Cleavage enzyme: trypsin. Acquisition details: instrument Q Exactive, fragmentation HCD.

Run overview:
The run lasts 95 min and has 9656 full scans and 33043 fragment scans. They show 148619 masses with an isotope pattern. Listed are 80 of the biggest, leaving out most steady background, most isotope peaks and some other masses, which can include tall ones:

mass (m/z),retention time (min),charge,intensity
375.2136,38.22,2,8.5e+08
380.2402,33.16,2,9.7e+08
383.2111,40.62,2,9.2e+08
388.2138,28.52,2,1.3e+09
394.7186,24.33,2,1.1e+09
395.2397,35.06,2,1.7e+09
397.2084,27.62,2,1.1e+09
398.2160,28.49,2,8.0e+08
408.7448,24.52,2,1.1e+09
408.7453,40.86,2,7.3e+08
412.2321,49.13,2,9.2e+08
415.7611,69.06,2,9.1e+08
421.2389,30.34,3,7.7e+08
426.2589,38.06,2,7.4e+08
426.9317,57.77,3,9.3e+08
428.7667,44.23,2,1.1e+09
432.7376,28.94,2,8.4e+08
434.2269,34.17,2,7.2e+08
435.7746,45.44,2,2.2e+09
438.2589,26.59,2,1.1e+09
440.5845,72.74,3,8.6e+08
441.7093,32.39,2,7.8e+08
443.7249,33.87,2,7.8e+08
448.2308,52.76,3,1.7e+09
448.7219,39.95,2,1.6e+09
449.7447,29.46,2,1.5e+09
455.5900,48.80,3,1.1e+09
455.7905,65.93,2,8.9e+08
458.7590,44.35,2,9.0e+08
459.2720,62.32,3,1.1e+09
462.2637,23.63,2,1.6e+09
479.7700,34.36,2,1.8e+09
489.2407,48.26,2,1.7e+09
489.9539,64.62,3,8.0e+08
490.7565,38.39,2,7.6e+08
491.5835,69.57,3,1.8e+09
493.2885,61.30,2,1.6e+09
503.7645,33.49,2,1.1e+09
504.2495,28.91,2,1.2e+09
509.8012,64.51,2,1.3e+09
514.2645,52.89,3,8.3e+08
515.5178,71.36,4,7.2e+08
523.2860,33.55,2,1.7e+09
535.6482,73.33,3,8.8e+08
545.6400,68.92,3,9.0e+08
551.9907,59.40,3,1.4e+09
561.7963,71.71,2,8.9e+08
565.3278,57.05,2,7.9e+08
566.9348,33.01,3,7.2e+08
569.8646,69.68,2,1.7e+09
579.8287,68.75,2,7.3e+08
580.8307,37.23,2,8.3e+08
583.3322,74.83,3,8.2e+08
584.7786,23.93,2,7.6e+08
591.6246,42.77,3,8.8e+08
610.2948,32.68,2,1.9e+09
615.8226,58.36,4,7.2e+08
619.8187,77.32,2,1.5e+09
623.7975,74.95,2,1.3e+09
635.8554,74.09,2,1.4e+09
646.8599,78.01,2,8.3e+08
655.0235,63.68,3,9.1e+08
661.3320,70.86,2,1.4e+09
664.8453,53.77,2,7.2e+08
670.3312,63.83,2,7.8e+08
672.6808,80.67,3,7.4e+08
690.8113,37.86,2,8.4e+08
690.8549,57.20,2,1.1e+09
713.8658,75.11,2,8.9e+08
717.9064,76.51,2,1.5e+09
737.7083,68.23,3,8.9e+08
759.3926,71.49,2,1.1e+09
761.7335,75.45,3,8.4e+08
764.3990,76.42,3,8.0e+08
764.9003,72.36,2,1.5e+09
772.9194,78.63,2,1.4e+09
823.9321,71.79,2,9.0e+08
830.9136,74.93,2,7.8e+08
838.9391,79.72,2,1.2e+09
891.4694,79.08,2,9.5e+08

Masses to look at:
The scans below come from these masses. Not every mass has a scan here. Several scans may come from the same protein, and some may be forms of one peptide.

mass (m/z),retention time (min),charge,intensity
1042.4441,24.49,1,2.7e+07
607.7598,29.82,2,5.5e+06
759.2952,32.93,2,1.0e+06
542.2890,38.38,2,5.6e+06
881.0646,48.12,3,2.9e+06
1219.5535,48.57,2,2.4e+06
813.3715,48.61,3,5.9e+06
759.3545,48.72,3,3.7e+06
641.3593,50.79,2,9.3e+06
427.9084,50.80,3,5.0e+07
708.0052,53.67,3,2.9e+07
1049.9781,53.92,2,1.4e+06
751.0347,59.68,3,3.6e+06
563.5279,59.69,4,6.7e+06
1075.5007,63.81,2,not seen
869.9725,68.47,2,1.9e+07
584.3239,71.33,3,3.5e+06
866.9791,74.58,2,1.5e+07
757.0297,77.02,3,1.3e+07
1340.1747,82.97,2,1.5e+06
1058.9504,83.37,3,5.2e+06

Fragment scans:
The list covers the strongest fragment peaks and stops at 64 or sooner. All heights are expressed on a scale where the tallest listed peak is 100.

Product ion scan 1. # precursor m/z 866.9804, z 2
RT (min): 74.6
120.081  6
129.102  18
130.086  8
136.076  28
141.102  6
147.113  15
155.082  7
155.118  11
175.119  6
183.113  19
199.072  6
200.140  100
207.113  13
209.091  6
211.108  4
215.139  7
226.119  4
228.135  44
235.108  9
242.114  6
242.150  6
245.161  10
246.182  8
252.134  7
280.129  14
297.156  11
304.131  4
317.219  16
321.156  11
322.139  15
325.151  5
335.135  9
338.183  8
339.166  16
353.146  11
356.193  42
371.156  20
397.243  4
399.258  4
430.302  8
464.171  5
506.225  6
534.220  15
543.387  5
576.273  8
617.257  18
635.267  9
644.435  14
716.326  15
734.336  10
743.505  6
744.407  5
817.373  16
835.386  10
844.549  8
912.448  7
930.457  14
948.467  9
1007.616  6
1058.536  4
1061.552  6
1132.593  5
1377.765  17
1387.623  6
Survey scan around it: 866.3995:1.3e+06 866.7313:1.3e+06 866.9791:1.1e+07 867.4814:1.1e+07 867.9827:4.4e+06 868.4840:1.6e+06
Annotated peaks: {"y1 +K": 147.113, "y2 +V": 246.182, "y3 +A": 317.219, "y4 +I": 430.302, "y5 +L": 543.387, "y6 +T": 644.435, "y7 +V": 743.505, "y8 +T": 844.549, "y9 +Y": 1007.616, "y13": 1377.765, "b2 +NL": 228.135, "b3 +Q": 356.193, "y1-18": 129.102, "y1-17": 130.086, "y14-18^2": 744.407, "b2-17": 211.108, "b3-18": 338.183, "b3-17": 339.166, "a2": 200.140, "internal-PG": 155.082, "internal-TL": 215.139, "internal-QP": 226.119, "internal-PGS": 242.114, "internal-LQ": 242.150, "internal-PGSE": 371.156, "internal-TLIA": 399.258, "internal-PGSEY": 534.220, "internal-PGSEYT": 635.267, "imm Y": 136.076}
Match: NLQPGSEYTVTLIAVK (prob. 0.99)

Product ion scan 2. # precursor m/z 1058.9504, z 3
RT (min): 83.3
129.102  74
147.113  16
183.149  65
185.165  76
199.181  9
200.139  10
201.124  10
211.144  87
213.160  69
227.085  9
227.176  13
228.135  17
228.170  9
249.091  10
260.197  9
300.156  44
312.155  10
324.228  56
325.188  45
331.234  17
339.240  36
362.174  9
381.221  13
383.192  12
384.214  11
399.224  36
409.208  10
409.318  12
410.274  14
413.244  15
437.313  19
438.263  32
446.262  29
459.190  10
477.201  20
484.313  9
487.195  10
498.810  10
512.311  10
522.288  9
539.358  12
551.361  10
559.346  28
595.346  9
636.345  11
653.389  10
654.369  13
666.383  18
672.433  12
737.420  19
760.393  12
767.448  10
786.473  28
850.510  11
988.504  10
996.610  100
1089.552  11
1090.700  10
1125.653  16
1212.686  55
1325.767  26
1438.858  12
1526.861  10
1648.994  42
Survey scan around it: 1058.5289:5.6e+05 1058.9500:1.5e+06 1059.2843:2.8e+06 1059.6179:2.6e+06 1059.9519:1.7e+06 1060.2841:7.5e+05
Annotated peaks: {"y1 +K": 147.113, "y2 +L": 260.197, "y3 +A": 331.234, "y4 +D": 446.262, "y5 +I": 559.346, "y6 +I": 672.433, "y7 +N": 786.473, "y9 +PI": 996.610, "y9^2": 498.810, "y10 +E": 1125.653, "y11 +S": 1212.686, "y12 +L": 1325.767, "y13 +L": 1438.858, "y15 +PL": 1648.994, "b2 +VL": 213.160, "b4 +AD": 399.224, "b5 +L": 512.311, "b7 +TM[Oxidation]": 760.393, "b9 +LD": 988.504, "b10 +T": 1089.552, "b14": 1526.861, "y1-18": 129.102, "b6-18": 595.346, "a2": 185.165, "a5": 484.313, "internal-PI-28": 183.149, "internal-LL-28": 199.181, "internal-IN-28": 200.139, "internal-LS": 201.124, "internal-PI": 211.144, "internal-LL": 227.176, "internal-IN": 228.135, "internal-KV": 228.170, "internal-TM[Oxidation]": 249.091, "internal-LAD": 300.156, "internal-PLL": 324.228, "internal-PIN": 325.188, "internal-PIK": 339.240, "internal-LTM[Oxidation]": 362.174, "internal-LADL": 413.244, "internal-PLLL": 437.313, "internal-DLTM[Oxidation]": 477.201, "internal-PLLLSE": 653.389, "internal-PINIID": 666.383}
Match: VLADLTM[Oxidation]LDTPIKVPLLLSEPINIIDALK (prob. 0.99)

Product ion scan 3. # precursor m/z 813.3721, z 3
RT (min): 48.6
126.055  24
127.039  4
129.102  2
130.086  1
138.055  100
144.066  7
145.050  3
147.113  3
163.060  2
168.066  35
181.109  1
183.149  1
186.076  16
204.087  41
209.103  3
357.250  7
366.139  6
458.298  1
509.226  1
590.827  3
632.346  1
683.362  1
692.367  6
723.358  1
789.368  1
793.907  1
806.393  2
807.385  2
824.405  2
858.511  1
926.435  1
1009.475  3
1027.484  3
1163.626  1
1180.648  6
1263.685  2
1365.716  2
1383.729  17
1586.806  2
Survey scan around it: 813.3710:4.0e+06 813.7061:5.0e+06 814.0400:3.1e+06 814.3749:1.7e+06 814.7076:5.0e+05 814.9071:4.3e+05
Annotated peaks: {"y1 +K": 147.113, "y3 +PL": 357.250, "y4 +T": 458.298, "y7 +WTL": 858.511, "b2 +HA": 209.103, "b4 +NW": 509.226, "b6 +TL": 723.358, "b7 +T": 824.405, "y1-18": 129.102, "y1-17": 130.086, "b7-18": 806.393, "b7-17": 807.385, "a2": 181.109, "ox HexNAc fragment": 138.055, "ox HexNAc fragment": 144.066, "ox HexNAc-2H2O": 168.066, "ox HexNAc-H2O": 186.076, "ox HexNAc": 204.087, "ox HexHexNAc": 366.139, "Y0^2": 590.827, "Y1^2": 692.367, "Y2^2": 793.907, "Y0": 1180.648, "Y1": 1383.729, "Y2": 1586.806}
Match: HAN[Glycan:HexNAc3Hex4]WTLTPLK (prob. 0.90)

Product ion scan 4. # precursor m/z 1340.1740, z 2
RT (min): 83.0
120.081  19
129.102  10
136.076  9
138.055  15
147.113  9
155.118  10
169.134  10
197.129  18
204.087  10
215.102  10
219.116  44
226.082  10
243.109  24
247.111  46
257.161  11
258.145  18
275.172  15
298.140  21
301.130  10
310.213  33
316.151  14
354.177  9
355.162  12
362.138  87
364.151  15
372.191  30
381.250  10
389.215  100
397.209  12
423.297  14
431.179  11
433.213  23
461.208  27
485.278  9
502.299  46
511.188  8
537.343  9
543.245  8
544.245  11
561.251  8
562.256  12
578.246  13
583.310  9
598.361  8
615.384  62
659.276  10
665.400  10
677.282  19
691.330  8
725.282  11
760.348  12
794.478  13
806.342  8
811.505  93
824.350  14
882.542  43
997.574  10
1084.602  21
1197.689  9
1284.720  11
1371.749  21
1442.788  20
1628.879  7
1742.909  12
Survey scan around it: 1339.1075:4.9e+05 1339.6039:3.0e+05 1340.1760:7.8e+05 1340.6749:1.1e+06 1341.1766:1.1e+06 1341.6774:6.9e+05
Annotated peaks: {"y1 +K": 147.113, "y2 +Q": 275.172, "y3 +N": 389.215, "y4 +I": 502.299, "y5 +L": 615.384, "y7 +PV": 811.505, "y8 +A": 882.542, "y9 +D": 997.574, "y10 +S": 1084.602, "y11 +L": 1197.689, "y12 +S": 1284.720, "y13 +S": 1371.749, "y14 +A": 1442.788, "y15 +W": 1628.879, "y16 +N": 1742.909, "b2 +M[Oxidation]V": 247.111, "b3 +D": 362.138, "b4 +V": 461.208, "b5 +T": 562.256, "b6 +D": 677.282, "b7 +F": 824.350, "y1-18": 129.102, "y2-18": 257.161, "y2-17": 258.145, "y3-17": 372.191, "y5-17": 598.361, "y7-17": 794.478, "b3-64": 298.140, "b4-64": 397.209, "b5-18": 544.245, "b6-18": 659.276, "b7-64": 760.348, "b7-18": 806.342, "a2": 219.116, "a4": 433.213, "internal-PV-28": 169.134, "internal-PV": 197.129, "internal-VD": 215.102, "internal-NQ": 243.109, "internal-NW": 301.130, "internal-PVL": 310.213, "internal-DVT": 316.151, "internal-TDF": 364.151, "internal-APVL": 381.250, "internal-PVLI": 423.297, "internal-DVTD": 431.179, "internal-PVLIN": 537.343, "internal-PVLINQ": 665.400, "imm F": 120.081}
Match: M[Oxidation]VDVTDFINWASSLSDAPVLINQK (prob. 0.99)

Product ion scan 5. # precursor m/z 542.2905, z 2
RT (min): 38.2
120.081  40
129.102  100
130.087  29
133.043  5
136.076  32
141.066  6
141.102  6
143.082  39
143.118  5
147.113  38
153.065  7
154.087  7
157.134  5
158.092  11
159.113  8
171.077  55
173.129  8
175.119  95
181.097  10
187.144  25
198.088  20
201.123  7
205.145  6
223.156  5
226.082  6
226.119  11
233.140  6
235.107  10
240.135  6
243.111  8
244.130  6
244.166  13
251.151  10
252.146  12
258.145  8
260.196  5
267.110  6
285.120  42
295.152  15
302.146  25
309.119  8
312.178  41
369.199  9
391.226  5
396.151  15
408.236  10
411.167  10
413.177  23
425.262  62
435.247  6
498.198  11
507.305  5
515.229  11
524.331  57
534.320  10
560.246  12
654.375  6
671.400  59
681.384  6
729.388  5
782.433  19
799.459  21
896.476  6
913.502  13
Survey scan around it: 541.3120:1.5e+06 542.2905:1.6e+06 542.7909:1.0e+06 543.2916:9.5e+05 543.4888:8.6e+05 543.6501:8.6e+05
Annotated peaks: {"y1 +R": 175.119, "y2 +H": 312.178, "y3 +L": 425.262, "y4 +V": 524.331, "y5 +F": 671.400, "y6 +Q": 799.459, "y7 +N": 913.502, "b2 +[Delta:H(2)C(2)]-SG": 171.077, "b3 +N": 285.120, "b4 +Q": 413.177, "b5 +F": 560.246, "y1-17": 158.092, "y2-17": 295.152, "y3-17": 408.236, "y4-17": 507.305, "y5-17": 654.375, "y6-17": 782.433, "y7-17": 896.476, "b2-18": 153.065, "b3-18": 267.110, "b4-17": 396.151, "a2": 143.082, "internal-LH-28": 223.156, "internal-NQ": 243.111, "internal-LH": 251.151, "imm F": 120.081}
Match: [Delta:H(2)C(2)]-SGNQFVLHR (prob. 0.90)

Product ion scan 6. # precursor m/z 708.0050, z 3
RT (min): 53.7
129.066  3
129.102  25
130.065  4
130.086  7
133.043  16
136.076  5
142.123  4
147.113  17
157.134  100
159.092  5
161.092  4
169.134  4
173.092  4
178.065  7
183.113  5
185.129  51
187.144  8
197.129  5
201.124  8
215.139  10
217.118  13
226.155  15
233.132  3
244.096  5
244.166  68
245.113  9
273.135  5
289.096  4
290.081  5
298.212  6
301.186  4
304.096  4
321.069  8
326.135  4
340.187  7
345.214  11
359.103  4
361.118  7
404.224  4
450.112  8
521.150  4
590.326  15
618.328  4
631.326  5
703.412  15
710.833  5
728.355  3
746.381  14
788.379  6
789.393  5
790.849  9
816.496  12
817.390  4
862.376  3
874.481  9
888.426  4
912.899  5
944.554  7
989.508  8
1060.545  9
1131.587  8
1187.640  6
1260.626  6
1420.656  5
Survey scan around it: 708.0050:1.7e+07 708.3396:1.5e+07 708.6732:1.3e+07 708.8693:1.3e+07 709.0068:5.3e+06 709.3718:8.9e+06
Annotated peaks: {"y1 +K": 147.113, "y2 +P": 244.166, "y3 +T": 345.214, "y5 +C[Carbamidomethyl]L": 618.328, "y7 +GA": 746.381, "y8 +K": 874.481, "y9 +D": 989.508, "y10 +A": 1060.545, "y11 +A": 1131.587, "y12 +E": 1260.626, "y13 +C[Carbamidomethyl]": 1420.656, "y13^2": 710.833, "y14^2 +C[Carbamidomethyl]": 790.849, "y16^2 +TE[Methyl]": 912.899, "b2 +AI": 185.129, "b3 +L": 298.212, "b7": 862.376, "y1-18": 129.102, "y1-17": 130.086, "y2-18": 226.155, "a2": 157.134, "internal-GA": 129.066, "internal-LT-28": 187.144, "internal-LT-18": 197.129, "internal-LT": 215.139, "internal-TE[Methyl]-28": 217.118, "internal-TE[Methyl]": 245.113, "internal-GAC[Carbamidomethyl]": 289.096, "internal-C[Carbamidomethyl]E": 290.081, "internal-E[Methyl]C[Carbamidomethyl]": 304.096, "internal-C[Carbamidomethyl]C[Carbamidomethyl]": 321.069, "internal-C[Carbamidomethyl]EA": 361.118, "internal-C[Carbamidomethyl]C[Carbamidomethyl]E": 450.112, "internal-C[Carbamidomethyl]C[Carbamidomethyl]EA": 521.150, "imm C(cam)": 133.043}
Match: AILTE[Methyl]C[Carbamidomethyl]C[Carbamidomethyl]EAADKGAC[Carbamidomethyl]LTPK (prob. 0.90)

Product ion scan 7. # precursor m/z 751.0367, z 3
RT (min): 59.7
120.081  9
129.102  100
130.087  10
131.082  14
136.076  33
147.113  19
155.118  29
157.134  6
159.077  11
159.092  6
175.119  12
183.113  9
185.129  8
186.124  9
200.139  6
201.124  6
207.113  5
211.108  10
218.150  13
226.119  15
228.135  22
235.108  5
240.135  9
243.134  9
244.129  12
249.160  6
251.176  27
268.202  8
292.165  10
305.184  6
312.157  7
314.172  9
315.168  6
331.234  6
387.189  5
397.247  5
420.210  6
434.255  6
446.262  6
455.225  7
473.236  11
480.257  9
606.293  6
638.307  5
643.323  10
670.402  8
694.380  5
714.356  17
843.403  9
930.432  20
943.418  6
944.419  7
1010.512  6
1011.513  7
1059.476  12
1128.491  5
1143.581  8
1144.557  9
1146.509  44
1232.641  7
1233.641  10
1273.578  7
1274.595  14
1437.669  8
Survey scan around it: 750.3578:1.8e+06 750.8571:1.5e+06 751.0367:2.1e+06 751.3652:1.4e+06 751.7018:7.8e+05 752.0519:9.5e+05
Annotated peaks: {"y1 +R": 175.119, "y4 +ASF": 480.257, "y5 +Y": 643.323, "y6 +A": 714.356, "y7 +E": 843.403, "y8 +S": 930.432, "y9 +E": 1059.476, "y10 +S": 1146.509, "y11 +K": 1274.595, "y12 +Y": 1437.669, "b2 +SA": 159.077, "b5 +DKA": 473.236, "y10-18": 1128.491, "b5-18": 455.225, "a2": 131.082, "internal-ALE": 314.172, "internal-ADK": 315.168, "imm F": 120.081, "imm Y": 136.076}
Match: SADKALEVYKSESEAYASFR (prob. 0.99)

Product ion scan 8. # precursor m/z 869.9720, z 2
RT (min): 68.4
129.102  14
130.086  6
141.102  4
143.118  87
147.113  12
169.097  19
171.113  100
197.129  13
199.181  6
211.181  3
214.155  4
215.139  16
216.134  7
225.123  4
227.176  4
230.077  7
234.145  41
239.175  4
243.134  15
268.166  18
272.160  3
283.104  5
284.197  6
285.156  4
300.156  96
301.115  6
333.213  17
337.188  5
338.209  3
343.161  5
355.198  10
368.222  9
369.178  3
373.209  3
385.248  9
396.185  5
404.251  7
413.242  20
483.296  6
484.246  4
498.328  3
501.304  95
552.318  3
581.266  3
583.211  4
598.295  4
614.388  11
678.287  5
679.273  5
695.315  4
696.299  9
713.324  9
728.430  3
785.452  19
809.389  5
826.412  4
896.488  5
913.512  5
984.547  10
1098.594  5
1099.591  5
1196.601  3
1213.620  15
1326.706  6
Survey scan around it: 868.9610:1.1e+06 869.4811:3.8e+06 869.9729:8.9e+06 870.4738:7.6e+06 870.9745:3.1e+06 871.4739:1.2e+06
Annotated peaks: {"y1 +K": 147.113, "y2 +S": 234.145, "y3 +V": 333.213, "y4 +A": 404.251, "y5 +P": 501.304, "y6 +L": 614.388, "y7 +N": 728.430, "y8 +G": 785.452, "y9 +Q": 913.512, "y10 +A": 984.547, "y11 +N": 1098.594, "y12 +N[Deamidated]": 1213.620, "y13 +L": 1326.706, "b2 +GI": 171.113, "b3 +E": 300.156, "b4 +I": 413.242, "y1-18": 129.102, "y1-17": 130.086, "y2-18": 216.134, "y5-18": 483.296, "y9-17": 896.488, "y12-17": 1196.601, "a2": 143.118, "a3": 272.160, "a4": 385.248, "internal-PA-28": 141.102, "internal-PA": 169.097, "internal-IL-28": 199.181, "internal-IE-28": 215.139, "internal-IE-18": 225.123, "internal-IL": 227.176, "internal-N[Deamidated]N": 230.077, "internal-IE": 243.134, "internal-PAV": 268.166, "internal-GNL": 285.156, "internal-N[Deamidated]NA": 301.115, "internal-LN[Deamidated]N": 343.161, "internal-PAVS": 355.198, "y11+i": 1099.591}
Match: GIEILN[Deamidated]NAQGNLPAVSK (prob. 0.75); GIEILNN[Deamidated]AQGNLPAVSK (prob. 0.25)

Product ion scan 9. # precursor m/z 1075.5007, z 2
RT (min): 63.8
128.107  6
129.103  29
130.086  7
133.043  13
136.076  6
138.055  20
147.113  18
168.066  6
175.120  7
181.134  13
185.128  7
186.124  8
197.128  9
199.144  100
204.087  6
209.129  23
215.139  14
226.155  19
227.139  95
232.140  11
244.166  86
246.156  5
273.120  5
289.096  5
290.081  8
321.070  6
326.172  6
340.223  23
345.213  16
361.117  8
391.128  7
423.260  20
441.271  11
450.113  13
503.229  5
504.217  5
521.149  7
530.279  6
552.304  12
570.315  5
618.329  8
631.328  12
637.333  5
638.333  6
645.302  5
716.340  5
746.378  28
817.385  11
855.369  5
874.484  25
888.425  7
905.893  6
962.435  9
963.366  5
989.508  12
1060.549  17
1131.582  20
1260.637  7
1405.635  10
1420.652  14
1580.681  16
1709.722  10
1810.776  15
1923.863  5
Compared with scan 6, the neutral mass is about 27.99 Da heavier. Shared peaks include that scan's y3, y5, y8, y9, y10, y11, y12 and y13.
Annotated peaks: {"y1 +K": 147.113, "y2 +P": 244.166, "y3 +T": 345.213, "y5 +C[Carbamidomethyl]L": 618.329, "y8 +KGA": 874.484, "y9 +D": 989.508, "y10 +A": 1060.549, "y11 +A": 1131.582, "y12 +E": 1260.637, "y13 +C[Carbamidomethyl]": 1420.652, "y14 +C[Carbamidomethyl]": 1580.681, "y15 +E": 1709.722, "y15^2": 855.369, "y16 +T": 1810.776, "y16^2": 905.893, "y17 +L": 1923.863, "y17^2": 962.435, "b2 +[Acetyl]-AI": 227.139, "b3 +L": 340.223, "b4 +T": 441.271, "b5 +E": 570.315, "y1-18": 129.103, "y1-17": 130.086, "y2-18": 226.155, "b2-18": 209.129, "b4-18": 423.260, "b5-18": 552.304, "a2": 199.144, "internal-KG": 186.124, "internal-LT-18": 197.128, "internal-LT": 215.139, "internal-GAC[Carbamidomethyl]": 289.096, "internal-EC[Carbamidomethyl]": 290.081, "internal-C[Carbamidomethyl]C[Carbamidomethyl]": 321.070, "internal-C[Carbamidomethyl]EA": 361.117, "internal-TEC[Carbamidomethyl]": 391.128, "internal-EC[Carbamidomethyl]C[Carbamidomethyl]": 450.113, "internal-LTEC[Carbamidomethyl]": 504.217, "internal-C[Carbamidomethyl]C[Carbamidomethyl]EA": 521.149, "imm C(cam)": 133.043}
Match: [Acetyl]-AILTEC[Carbamidomethyl]C[Carbamidomethyl]EAADKGAC[Carbamidomethyl]LTPK (prob. 0.85)

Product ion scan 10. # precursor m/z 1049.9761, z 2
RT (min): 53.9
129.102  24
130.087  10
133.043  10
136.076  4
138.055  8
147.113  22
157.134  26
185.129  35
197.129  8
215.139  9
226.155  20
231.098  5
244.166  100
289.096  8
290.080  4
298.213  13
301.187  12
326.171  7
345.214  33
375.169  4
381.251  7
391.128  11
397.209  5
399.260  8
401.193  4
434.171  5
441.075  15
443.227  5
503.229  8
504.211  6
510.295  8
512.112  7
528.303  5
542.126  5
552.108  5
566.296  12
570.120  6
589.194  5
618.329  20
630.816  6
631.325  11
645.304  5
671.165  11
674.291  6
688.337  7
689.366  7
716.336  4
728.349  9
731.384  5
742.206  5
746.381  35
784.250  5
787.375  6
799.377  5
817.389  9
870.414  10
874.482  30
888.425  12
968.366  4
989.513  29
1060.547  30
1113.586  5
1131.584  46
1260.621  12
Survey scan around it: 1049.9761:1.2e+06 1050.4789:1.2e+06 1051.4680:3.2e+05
Compared with scan 6, this peptide measures about 23.06 Da lighter. Recurring here: that scan's y3, y5, y7, y8, y9, y10, y11 and y12.
Annotated peaks: {"y1 +K": 147.113, "y2 +P": 244.166, "y3 +T": 345.214, "y5 +C[Carbamidomethyl]L": 618.329, "y6 +A": 689.366, "y7 +G": 746.381, "y8 +K": 874.482, "y9 +D": 989.513, "y10 +A": 1060.547, "y11 +A": 1131.584, "y11^2": 566.296, "y12 +E": 1260.621, "y12^2": 630.816, "b2 +AI": 185.129, "b3 +L": 298.213, "b4 +T": 399.260, "b5 +E": 528.303, "b6 +C[Carbamidomethyl]": 688.337, "b8 +C[Trioxidation]E": 968.366, "y1-18": 129.102, "y1-17": 130.087, "y2-18": 226.155, "b4-18": 381.251, "b5-18": 510.295, "a2": 157.134, "internal-LT-18": 197.129, "internal-LT": 215.139, "internal-TE": 231.098, "internal-GAC[Carbamidomethyl]": 289.096, "internal-EC[Carbamidomethyl]": 290.080, "internal-C[Carbamidomethyl]LT": 375.169, "internal-TEC[Carbamidomethyl]": 391.128, "internal-EC[Carbamidomethyl]C[Trioxidation]": 441.075, "internal-LTEC[Carbamidomethyl]": 504.211, "internal-C[Carbamidomethyl]C[Trioxidation]EA": 512.112, "internal-TEC[Carbamidomethyl]C[Trioxidation]": 542.126, "internal-EC[Carbamidomethyl]C[Trioxidation]E": 570.120, "imm C(cam)": 133.043}
Match: AILTEC[Carbamidomethyl]C[Trioxidation]EAADKGAC[Carbamidomethyl]LTPK (prob. 0.90)

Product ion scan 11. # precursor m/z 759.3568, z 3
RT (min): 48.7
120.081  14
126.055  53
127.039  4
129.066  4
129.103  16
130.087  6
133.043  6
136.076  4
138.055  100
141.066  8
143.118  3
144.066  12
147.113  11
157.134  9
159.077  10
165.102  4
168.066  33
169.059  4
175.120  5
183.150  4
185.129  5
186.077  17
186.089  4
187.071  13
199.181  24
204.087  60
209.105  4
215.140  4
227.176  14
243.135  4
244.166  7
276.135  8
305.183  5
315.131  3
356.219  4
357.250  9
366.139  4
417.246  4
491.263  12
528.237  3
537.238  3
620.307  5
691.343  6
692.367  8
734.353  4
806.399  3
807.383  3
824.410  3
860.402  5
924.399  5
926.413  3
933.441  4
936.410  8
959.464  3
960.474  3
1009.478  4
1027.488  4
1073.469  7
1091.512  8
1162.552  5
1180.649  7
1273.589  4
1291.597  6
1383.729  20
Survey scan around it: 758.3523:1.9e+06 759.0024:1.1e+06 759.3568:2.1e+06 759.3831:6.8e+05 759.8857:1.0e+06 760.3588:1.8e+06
Annotated peaks: {"y1 +K": 147.113, "y3 +PL": 357.250, "b2 +HA": 209.105, "b7": 824.410, "y1-18": 129.103, "y1-17": 130.087, "b7-18": 806.399, "b7-17": 807.383, "ox HexNAc fragment": 138.055, "ox HexNAc fragment": 144.066, "ox HexNAc-2H2O": 168.066, "ox HexNAc-H2O": 186.077, "ox HexNAc": 204.087, "ox HexHexNAc": 366.139, "Y1^2": 692.367, "Y0": 1180.649, "Y1": 1383.729, "internal-AN": 186.089, "internal-TL": 215.140}
Match: HAN[Glycan:HexNAc3Hex3]WTLTPLK (prob. 0.90)

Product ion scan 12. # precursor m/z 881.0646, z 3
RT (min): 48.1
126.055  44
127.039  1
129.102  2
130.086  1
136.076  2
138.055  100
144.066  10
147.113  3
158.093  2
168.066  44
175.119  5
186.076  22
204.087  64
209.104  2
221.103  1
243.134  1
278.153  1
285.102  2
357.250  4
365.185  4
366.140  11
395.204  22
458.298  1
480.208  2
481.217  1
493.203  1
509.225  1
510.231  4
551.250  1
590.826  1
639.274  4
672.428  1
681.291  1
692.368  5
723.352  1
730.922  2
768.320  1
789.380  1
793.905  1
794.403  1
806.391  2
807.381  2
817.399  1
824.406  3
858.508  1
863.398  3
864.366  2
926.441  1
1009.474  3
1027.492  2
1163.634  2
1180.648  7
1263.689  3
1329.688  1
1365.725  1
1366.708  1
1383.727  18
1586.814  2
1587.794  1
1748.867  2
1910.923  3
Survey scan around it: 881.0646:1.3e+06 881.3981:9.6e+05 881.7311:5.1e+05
Annotated peaks: {"y1 +K": 147.113, "y3 +PL": 357.250, "y4 +T": 458.298, "y6 +TL": 672.428, "y7 +W": 858.508, "b2 +HA": 209.104, "b4 +NW": 509.225, "b6 +TL": 723.352, "b7 +T": 824.406, "y1-18": 129.102, "y1-17": 130.086, "b7-18": 806.391, "b7-17": 807.381, "ox HexNAc fragment": 138.055, "ox HexNAc fragment": 144.066, "ox HexNAc-2H2O": 168.066, "ox HexNAc-H2O": 186.076, "ox HexNAc": 204.087, "ox HexHexNAc": 366.140, "Y0^2": 590.826, "Y1^2": 692.368, "Y2^2": 793.905, "Y0": 1180.648, "Y1": 1383.727, "Y2": 1586.814, "Y3": 1748.867, "Y4": 1910.923, "Y2^2+i": 794.403}
Match: HAN[Glycan:HexNAc4Hex4]WTLTPLK (prob. 0.90)

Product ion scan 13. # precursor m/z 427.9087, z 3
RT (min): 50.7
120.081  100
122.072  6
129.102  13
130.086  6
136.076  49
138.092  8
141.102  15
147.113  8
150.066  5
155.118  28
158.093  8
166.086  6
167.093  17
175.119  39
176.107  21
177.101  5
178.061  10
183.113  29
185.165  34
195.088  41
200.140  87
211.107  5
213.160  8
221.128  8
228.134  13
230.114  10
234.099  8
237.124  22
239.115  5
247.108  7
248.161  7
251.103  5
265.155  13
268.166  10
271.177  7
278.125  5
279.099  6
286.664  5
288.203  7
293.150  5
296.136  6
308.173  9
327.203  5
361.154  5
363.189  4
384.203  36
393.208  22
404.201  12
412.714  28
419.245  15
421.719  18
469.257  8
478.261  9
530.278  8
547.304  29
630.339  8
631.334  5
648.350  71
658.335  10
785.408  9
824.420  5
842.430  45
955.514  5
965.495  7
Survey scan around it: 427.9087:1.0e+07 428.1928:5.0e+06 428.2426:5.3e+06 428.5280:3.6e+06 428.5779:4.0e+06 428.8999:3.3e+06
Annotated peaks: {"y1 +R": 175.119, "y2 +L": 288.203, "y3 +M": 419.245, "y4 +Q": 547.304, "y5 +T": 648.350, "y6 +H": 785.408, "y6^2": 393.208, "y7 +G": 842.430, "y7^2": 421.719, "y8 +I": 955.514, "y8^2": 478.261, "b2 +NL": 228.134, "b3 +V": 327.203, "y1-17": 158.093, "y2-17": 271.177, "y4-17": 530.278, "y5-18": 630.339, "y6-18^2": 384.203, "y7-18": 824.420, "y7-18^2": 412.714, "y8-18^2": 469.257, "b2-17": 211.107, "a2": 200.140, "internal-GH-28": 167.093, "internal-LV-28": 185.165, "internal-GH": 195.088, "internal-LV": 213.160, "internal-TQ": 230.114, "internal-HT": 239.115, "internal-GHT-18": 278.125, "internal-GHT": 296.136, "internal-IGH": 308.173, "internal-TQM": 361.154}
Match: NLVIGHTQMLR (prob. 0.99)

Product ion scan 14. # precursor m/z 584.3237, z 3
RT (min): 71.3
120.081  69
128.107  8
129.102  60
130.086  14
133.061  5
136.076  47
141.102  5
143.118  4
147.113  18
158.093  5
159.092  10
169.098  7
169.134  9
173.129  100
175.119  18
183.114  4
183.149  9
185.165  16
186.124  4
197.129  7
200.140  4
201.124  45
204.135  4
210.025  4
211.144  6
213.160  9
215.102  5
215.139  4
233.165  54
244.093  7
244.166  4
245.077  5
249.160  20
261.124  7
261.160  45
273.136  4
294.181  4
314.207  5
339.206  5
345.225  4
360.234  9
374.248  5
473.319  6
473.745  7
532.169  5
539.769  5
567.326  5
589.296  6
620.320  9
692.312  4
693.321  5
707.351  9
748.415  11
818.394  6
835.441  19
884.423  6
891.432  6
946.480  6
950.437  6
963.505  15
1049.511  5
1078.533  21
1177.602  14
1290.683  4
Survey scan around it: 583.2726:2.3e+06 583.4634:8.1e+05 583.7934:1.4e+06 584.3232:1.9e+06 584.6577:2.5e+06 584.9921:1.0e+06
Annotated peaks: {"y1 +K": 147.113, "y3 +GR": 360.234, "y4 +L": 473.319, "y7 +GSM": 748.415, "y8 +S": 835.441, "y9 +Q": 963.505, "y10 +D": 1078.533, "y10^2": 539.769, "y11 +V": 1177.602, "y12 +I": 1290.683, "b2 +TV": 201.124, "b3 +I": 314.207, "y1-18": 129.102, "y1-17": 130.086, "y9-17": 946.480, "y9-17^2": 473.745, "b2-18": 183.114, "a2": 173.129, "internal-VI-28": 185.165, "internal-VI": 213.160, "internal-VD": 215.102, "internal-IF-28": 233.165, "internal-DQ": 244.093, "internal-IF": 261.160, "imm F": 120.081}
Match: TVIFIVDQSGSMLGRK (prob. 0.98)

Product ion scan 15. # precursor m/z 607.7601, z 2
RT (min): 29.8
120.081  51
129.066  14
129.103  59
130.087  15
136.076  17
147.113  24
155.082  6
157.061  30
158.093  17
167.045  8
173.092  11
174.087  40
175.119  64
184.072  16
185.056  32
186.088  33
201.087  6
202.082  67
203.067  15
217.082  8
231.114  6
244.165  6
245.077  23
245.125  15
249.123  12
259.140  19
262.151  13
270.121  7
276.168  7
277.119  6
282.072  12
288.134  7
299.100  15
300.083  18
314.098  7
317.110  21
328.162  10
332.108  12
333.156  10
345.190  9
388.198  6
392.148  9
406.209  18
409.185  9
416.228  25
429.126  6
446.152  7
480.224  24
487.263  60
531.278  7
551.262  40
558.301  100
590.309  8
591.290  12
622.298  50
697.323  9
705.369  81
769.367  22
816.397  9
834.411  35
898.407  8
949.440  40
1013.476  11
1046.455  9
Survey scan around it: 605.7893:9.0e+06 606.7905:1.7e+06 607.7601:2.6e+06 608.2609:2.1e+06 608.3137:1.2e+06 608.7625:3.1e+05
Annotated peaks: {"y1 +R": 175.119, "y2 +S": 262.151, "y3 +M[Oxidation]": 409.185, "y4 +A": 480.224, "y5 +A": 551.262, "y6 +A": 622.298, "y7 +F": 769.367, "y8 +E": 898.407, "b2 +NS": 202.082, "b3 +D": 317.110, "b4 +E": 446.152, "y1-17": 158.093, "y2-17": 245.125, "y3-64": 345.190, "y4-64": 416.228, "y5-64": 487.263, "y6-64": 558.301, "y7-64": 705.369, "y8-64": 834.411, "y9-64": 949.440, "b2-18": 184.072, "b2-17": 185.056, "b3-18": 299.100, "b3-17": 300.083, "b4-17": 429.126, "a2": 174.087, "internal-SDE-18": 314.098, "internal-SDE": 332.108, "internal-DEF": 392.148, "imm F": 120.081}
Match: NSDEFAAAM[Oxidation]SR (prob. 0.99)

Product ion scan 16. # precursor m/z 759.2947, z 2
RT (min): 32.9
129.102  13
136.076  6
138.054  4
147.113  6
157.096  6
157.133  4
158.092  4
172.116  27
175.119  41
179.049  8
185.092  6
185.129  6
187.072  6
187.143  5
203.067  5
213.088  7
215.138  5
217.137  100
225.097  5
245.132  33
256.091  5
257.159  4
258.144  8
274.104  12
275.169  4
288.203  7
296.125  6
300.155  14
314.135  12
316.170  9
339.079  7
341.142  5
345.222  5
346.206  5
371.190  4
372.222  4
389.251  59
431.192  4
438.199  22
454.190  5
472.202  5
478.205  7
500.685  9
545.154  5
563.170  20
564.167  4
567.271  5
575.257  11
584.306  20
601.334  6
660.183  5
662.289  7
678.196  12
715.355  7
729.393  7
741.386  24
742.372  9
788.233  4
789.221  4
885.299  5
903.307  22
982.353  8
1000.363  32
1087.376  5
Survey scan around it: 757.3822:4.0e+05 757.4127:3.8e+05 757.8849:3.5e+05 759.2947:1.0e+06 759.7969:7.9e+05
Annotated peaks: {"y1 +C[Carbamidomethyl]": 179.049, "y2 +C[Carbamidomethyl]": 339.079, "y4 +HS": 563.170, "y5 +D": 678.196, "y7 +PQ": 903.307, "y8 +P": 1000.363, "y8^2": 500.685, "b2 +ML": 245.132, "b3 +A": 316.170, "b4 +D": 431.192, "y4-18": 545.154, "y5-18": 660.183, "y7-18": 885.299, "y8-18": 982.353, "a2": 217.137, "internal-ADS-18": 256.091, "internal-ADS": 274.104, "internal-LAD": 300.155, "internal-PPQD": 438.199, "internal-PQDH": 478.205, "internal-PPQDH": 575.257, "internal-PPQDHS": 662.289}
Match: MLADSPPQDHSC[Carbamidomethyl]C[Carbamidomethyl] (prob. 0.99)

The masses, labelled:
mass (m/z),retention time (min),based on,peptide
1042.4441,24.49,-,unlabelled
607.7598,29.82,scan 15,NSDEFAAAM[Oxidation]SR
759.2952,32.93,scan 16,MLADSPPQDHSC[Carbamidomethyl]C[Carbamidomethyl]
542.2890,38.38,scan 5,[Delta:H(2)C(2)]-SGNQFVLHR
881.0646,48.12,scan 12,HAN[Glycan:HexNAc4Hex4]WTLTPLK
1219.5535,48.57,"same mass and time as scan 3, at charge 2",HAN[Glycan:HexNAc3Hex4]WTLTPLK
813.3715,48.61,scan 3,HAN[Glycan:HexNAc3Hex4]WTLTPLK
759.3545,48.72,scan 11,HAN[Glycan:HexNAc3Hex3]WTLTPLK
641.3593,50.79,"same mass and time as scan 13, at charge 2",NLVIGHTQMLR
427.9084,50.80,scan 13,NLVIGHTQMLR
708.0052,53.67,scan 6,AILTE[Methyl]C[Carbamidomethyl]C[Carbamidomethyl]EAADKGAC[Carbamidomethyl]LTPK
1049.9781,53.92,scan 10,AILTEC[Carbamidomethyl]C[Trioxidation]EAADKGAC[Carbamidomethyl]LTPK
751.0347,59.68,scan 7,SADKALEVYKSESEAYASFR
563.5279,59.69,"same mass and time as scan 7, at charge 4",SADKALEVYKSESEAYASFR
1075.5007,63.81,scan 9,[Acetyl]-AILTEC[Carbamidomethyl]C[Carbamidomethyl]EAADKGAC[Carbamidomethyl]LTPK
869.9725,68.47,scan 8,GIEILN[Deamidated]NAQGNLPAVSK (site uncertain)
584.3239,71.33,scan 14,TVIFIVDQSGSMLGRK
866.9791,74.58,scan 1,NLQPGSEYTVTLIAVK
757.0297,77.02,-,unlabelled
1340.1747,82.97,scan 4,M[Oxidation]VDVTDFINWASSLSDAPVLINQK
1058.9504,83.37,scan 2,VLADLTM[Oxidation]LDTPIKVPLLLSEPINIIDALK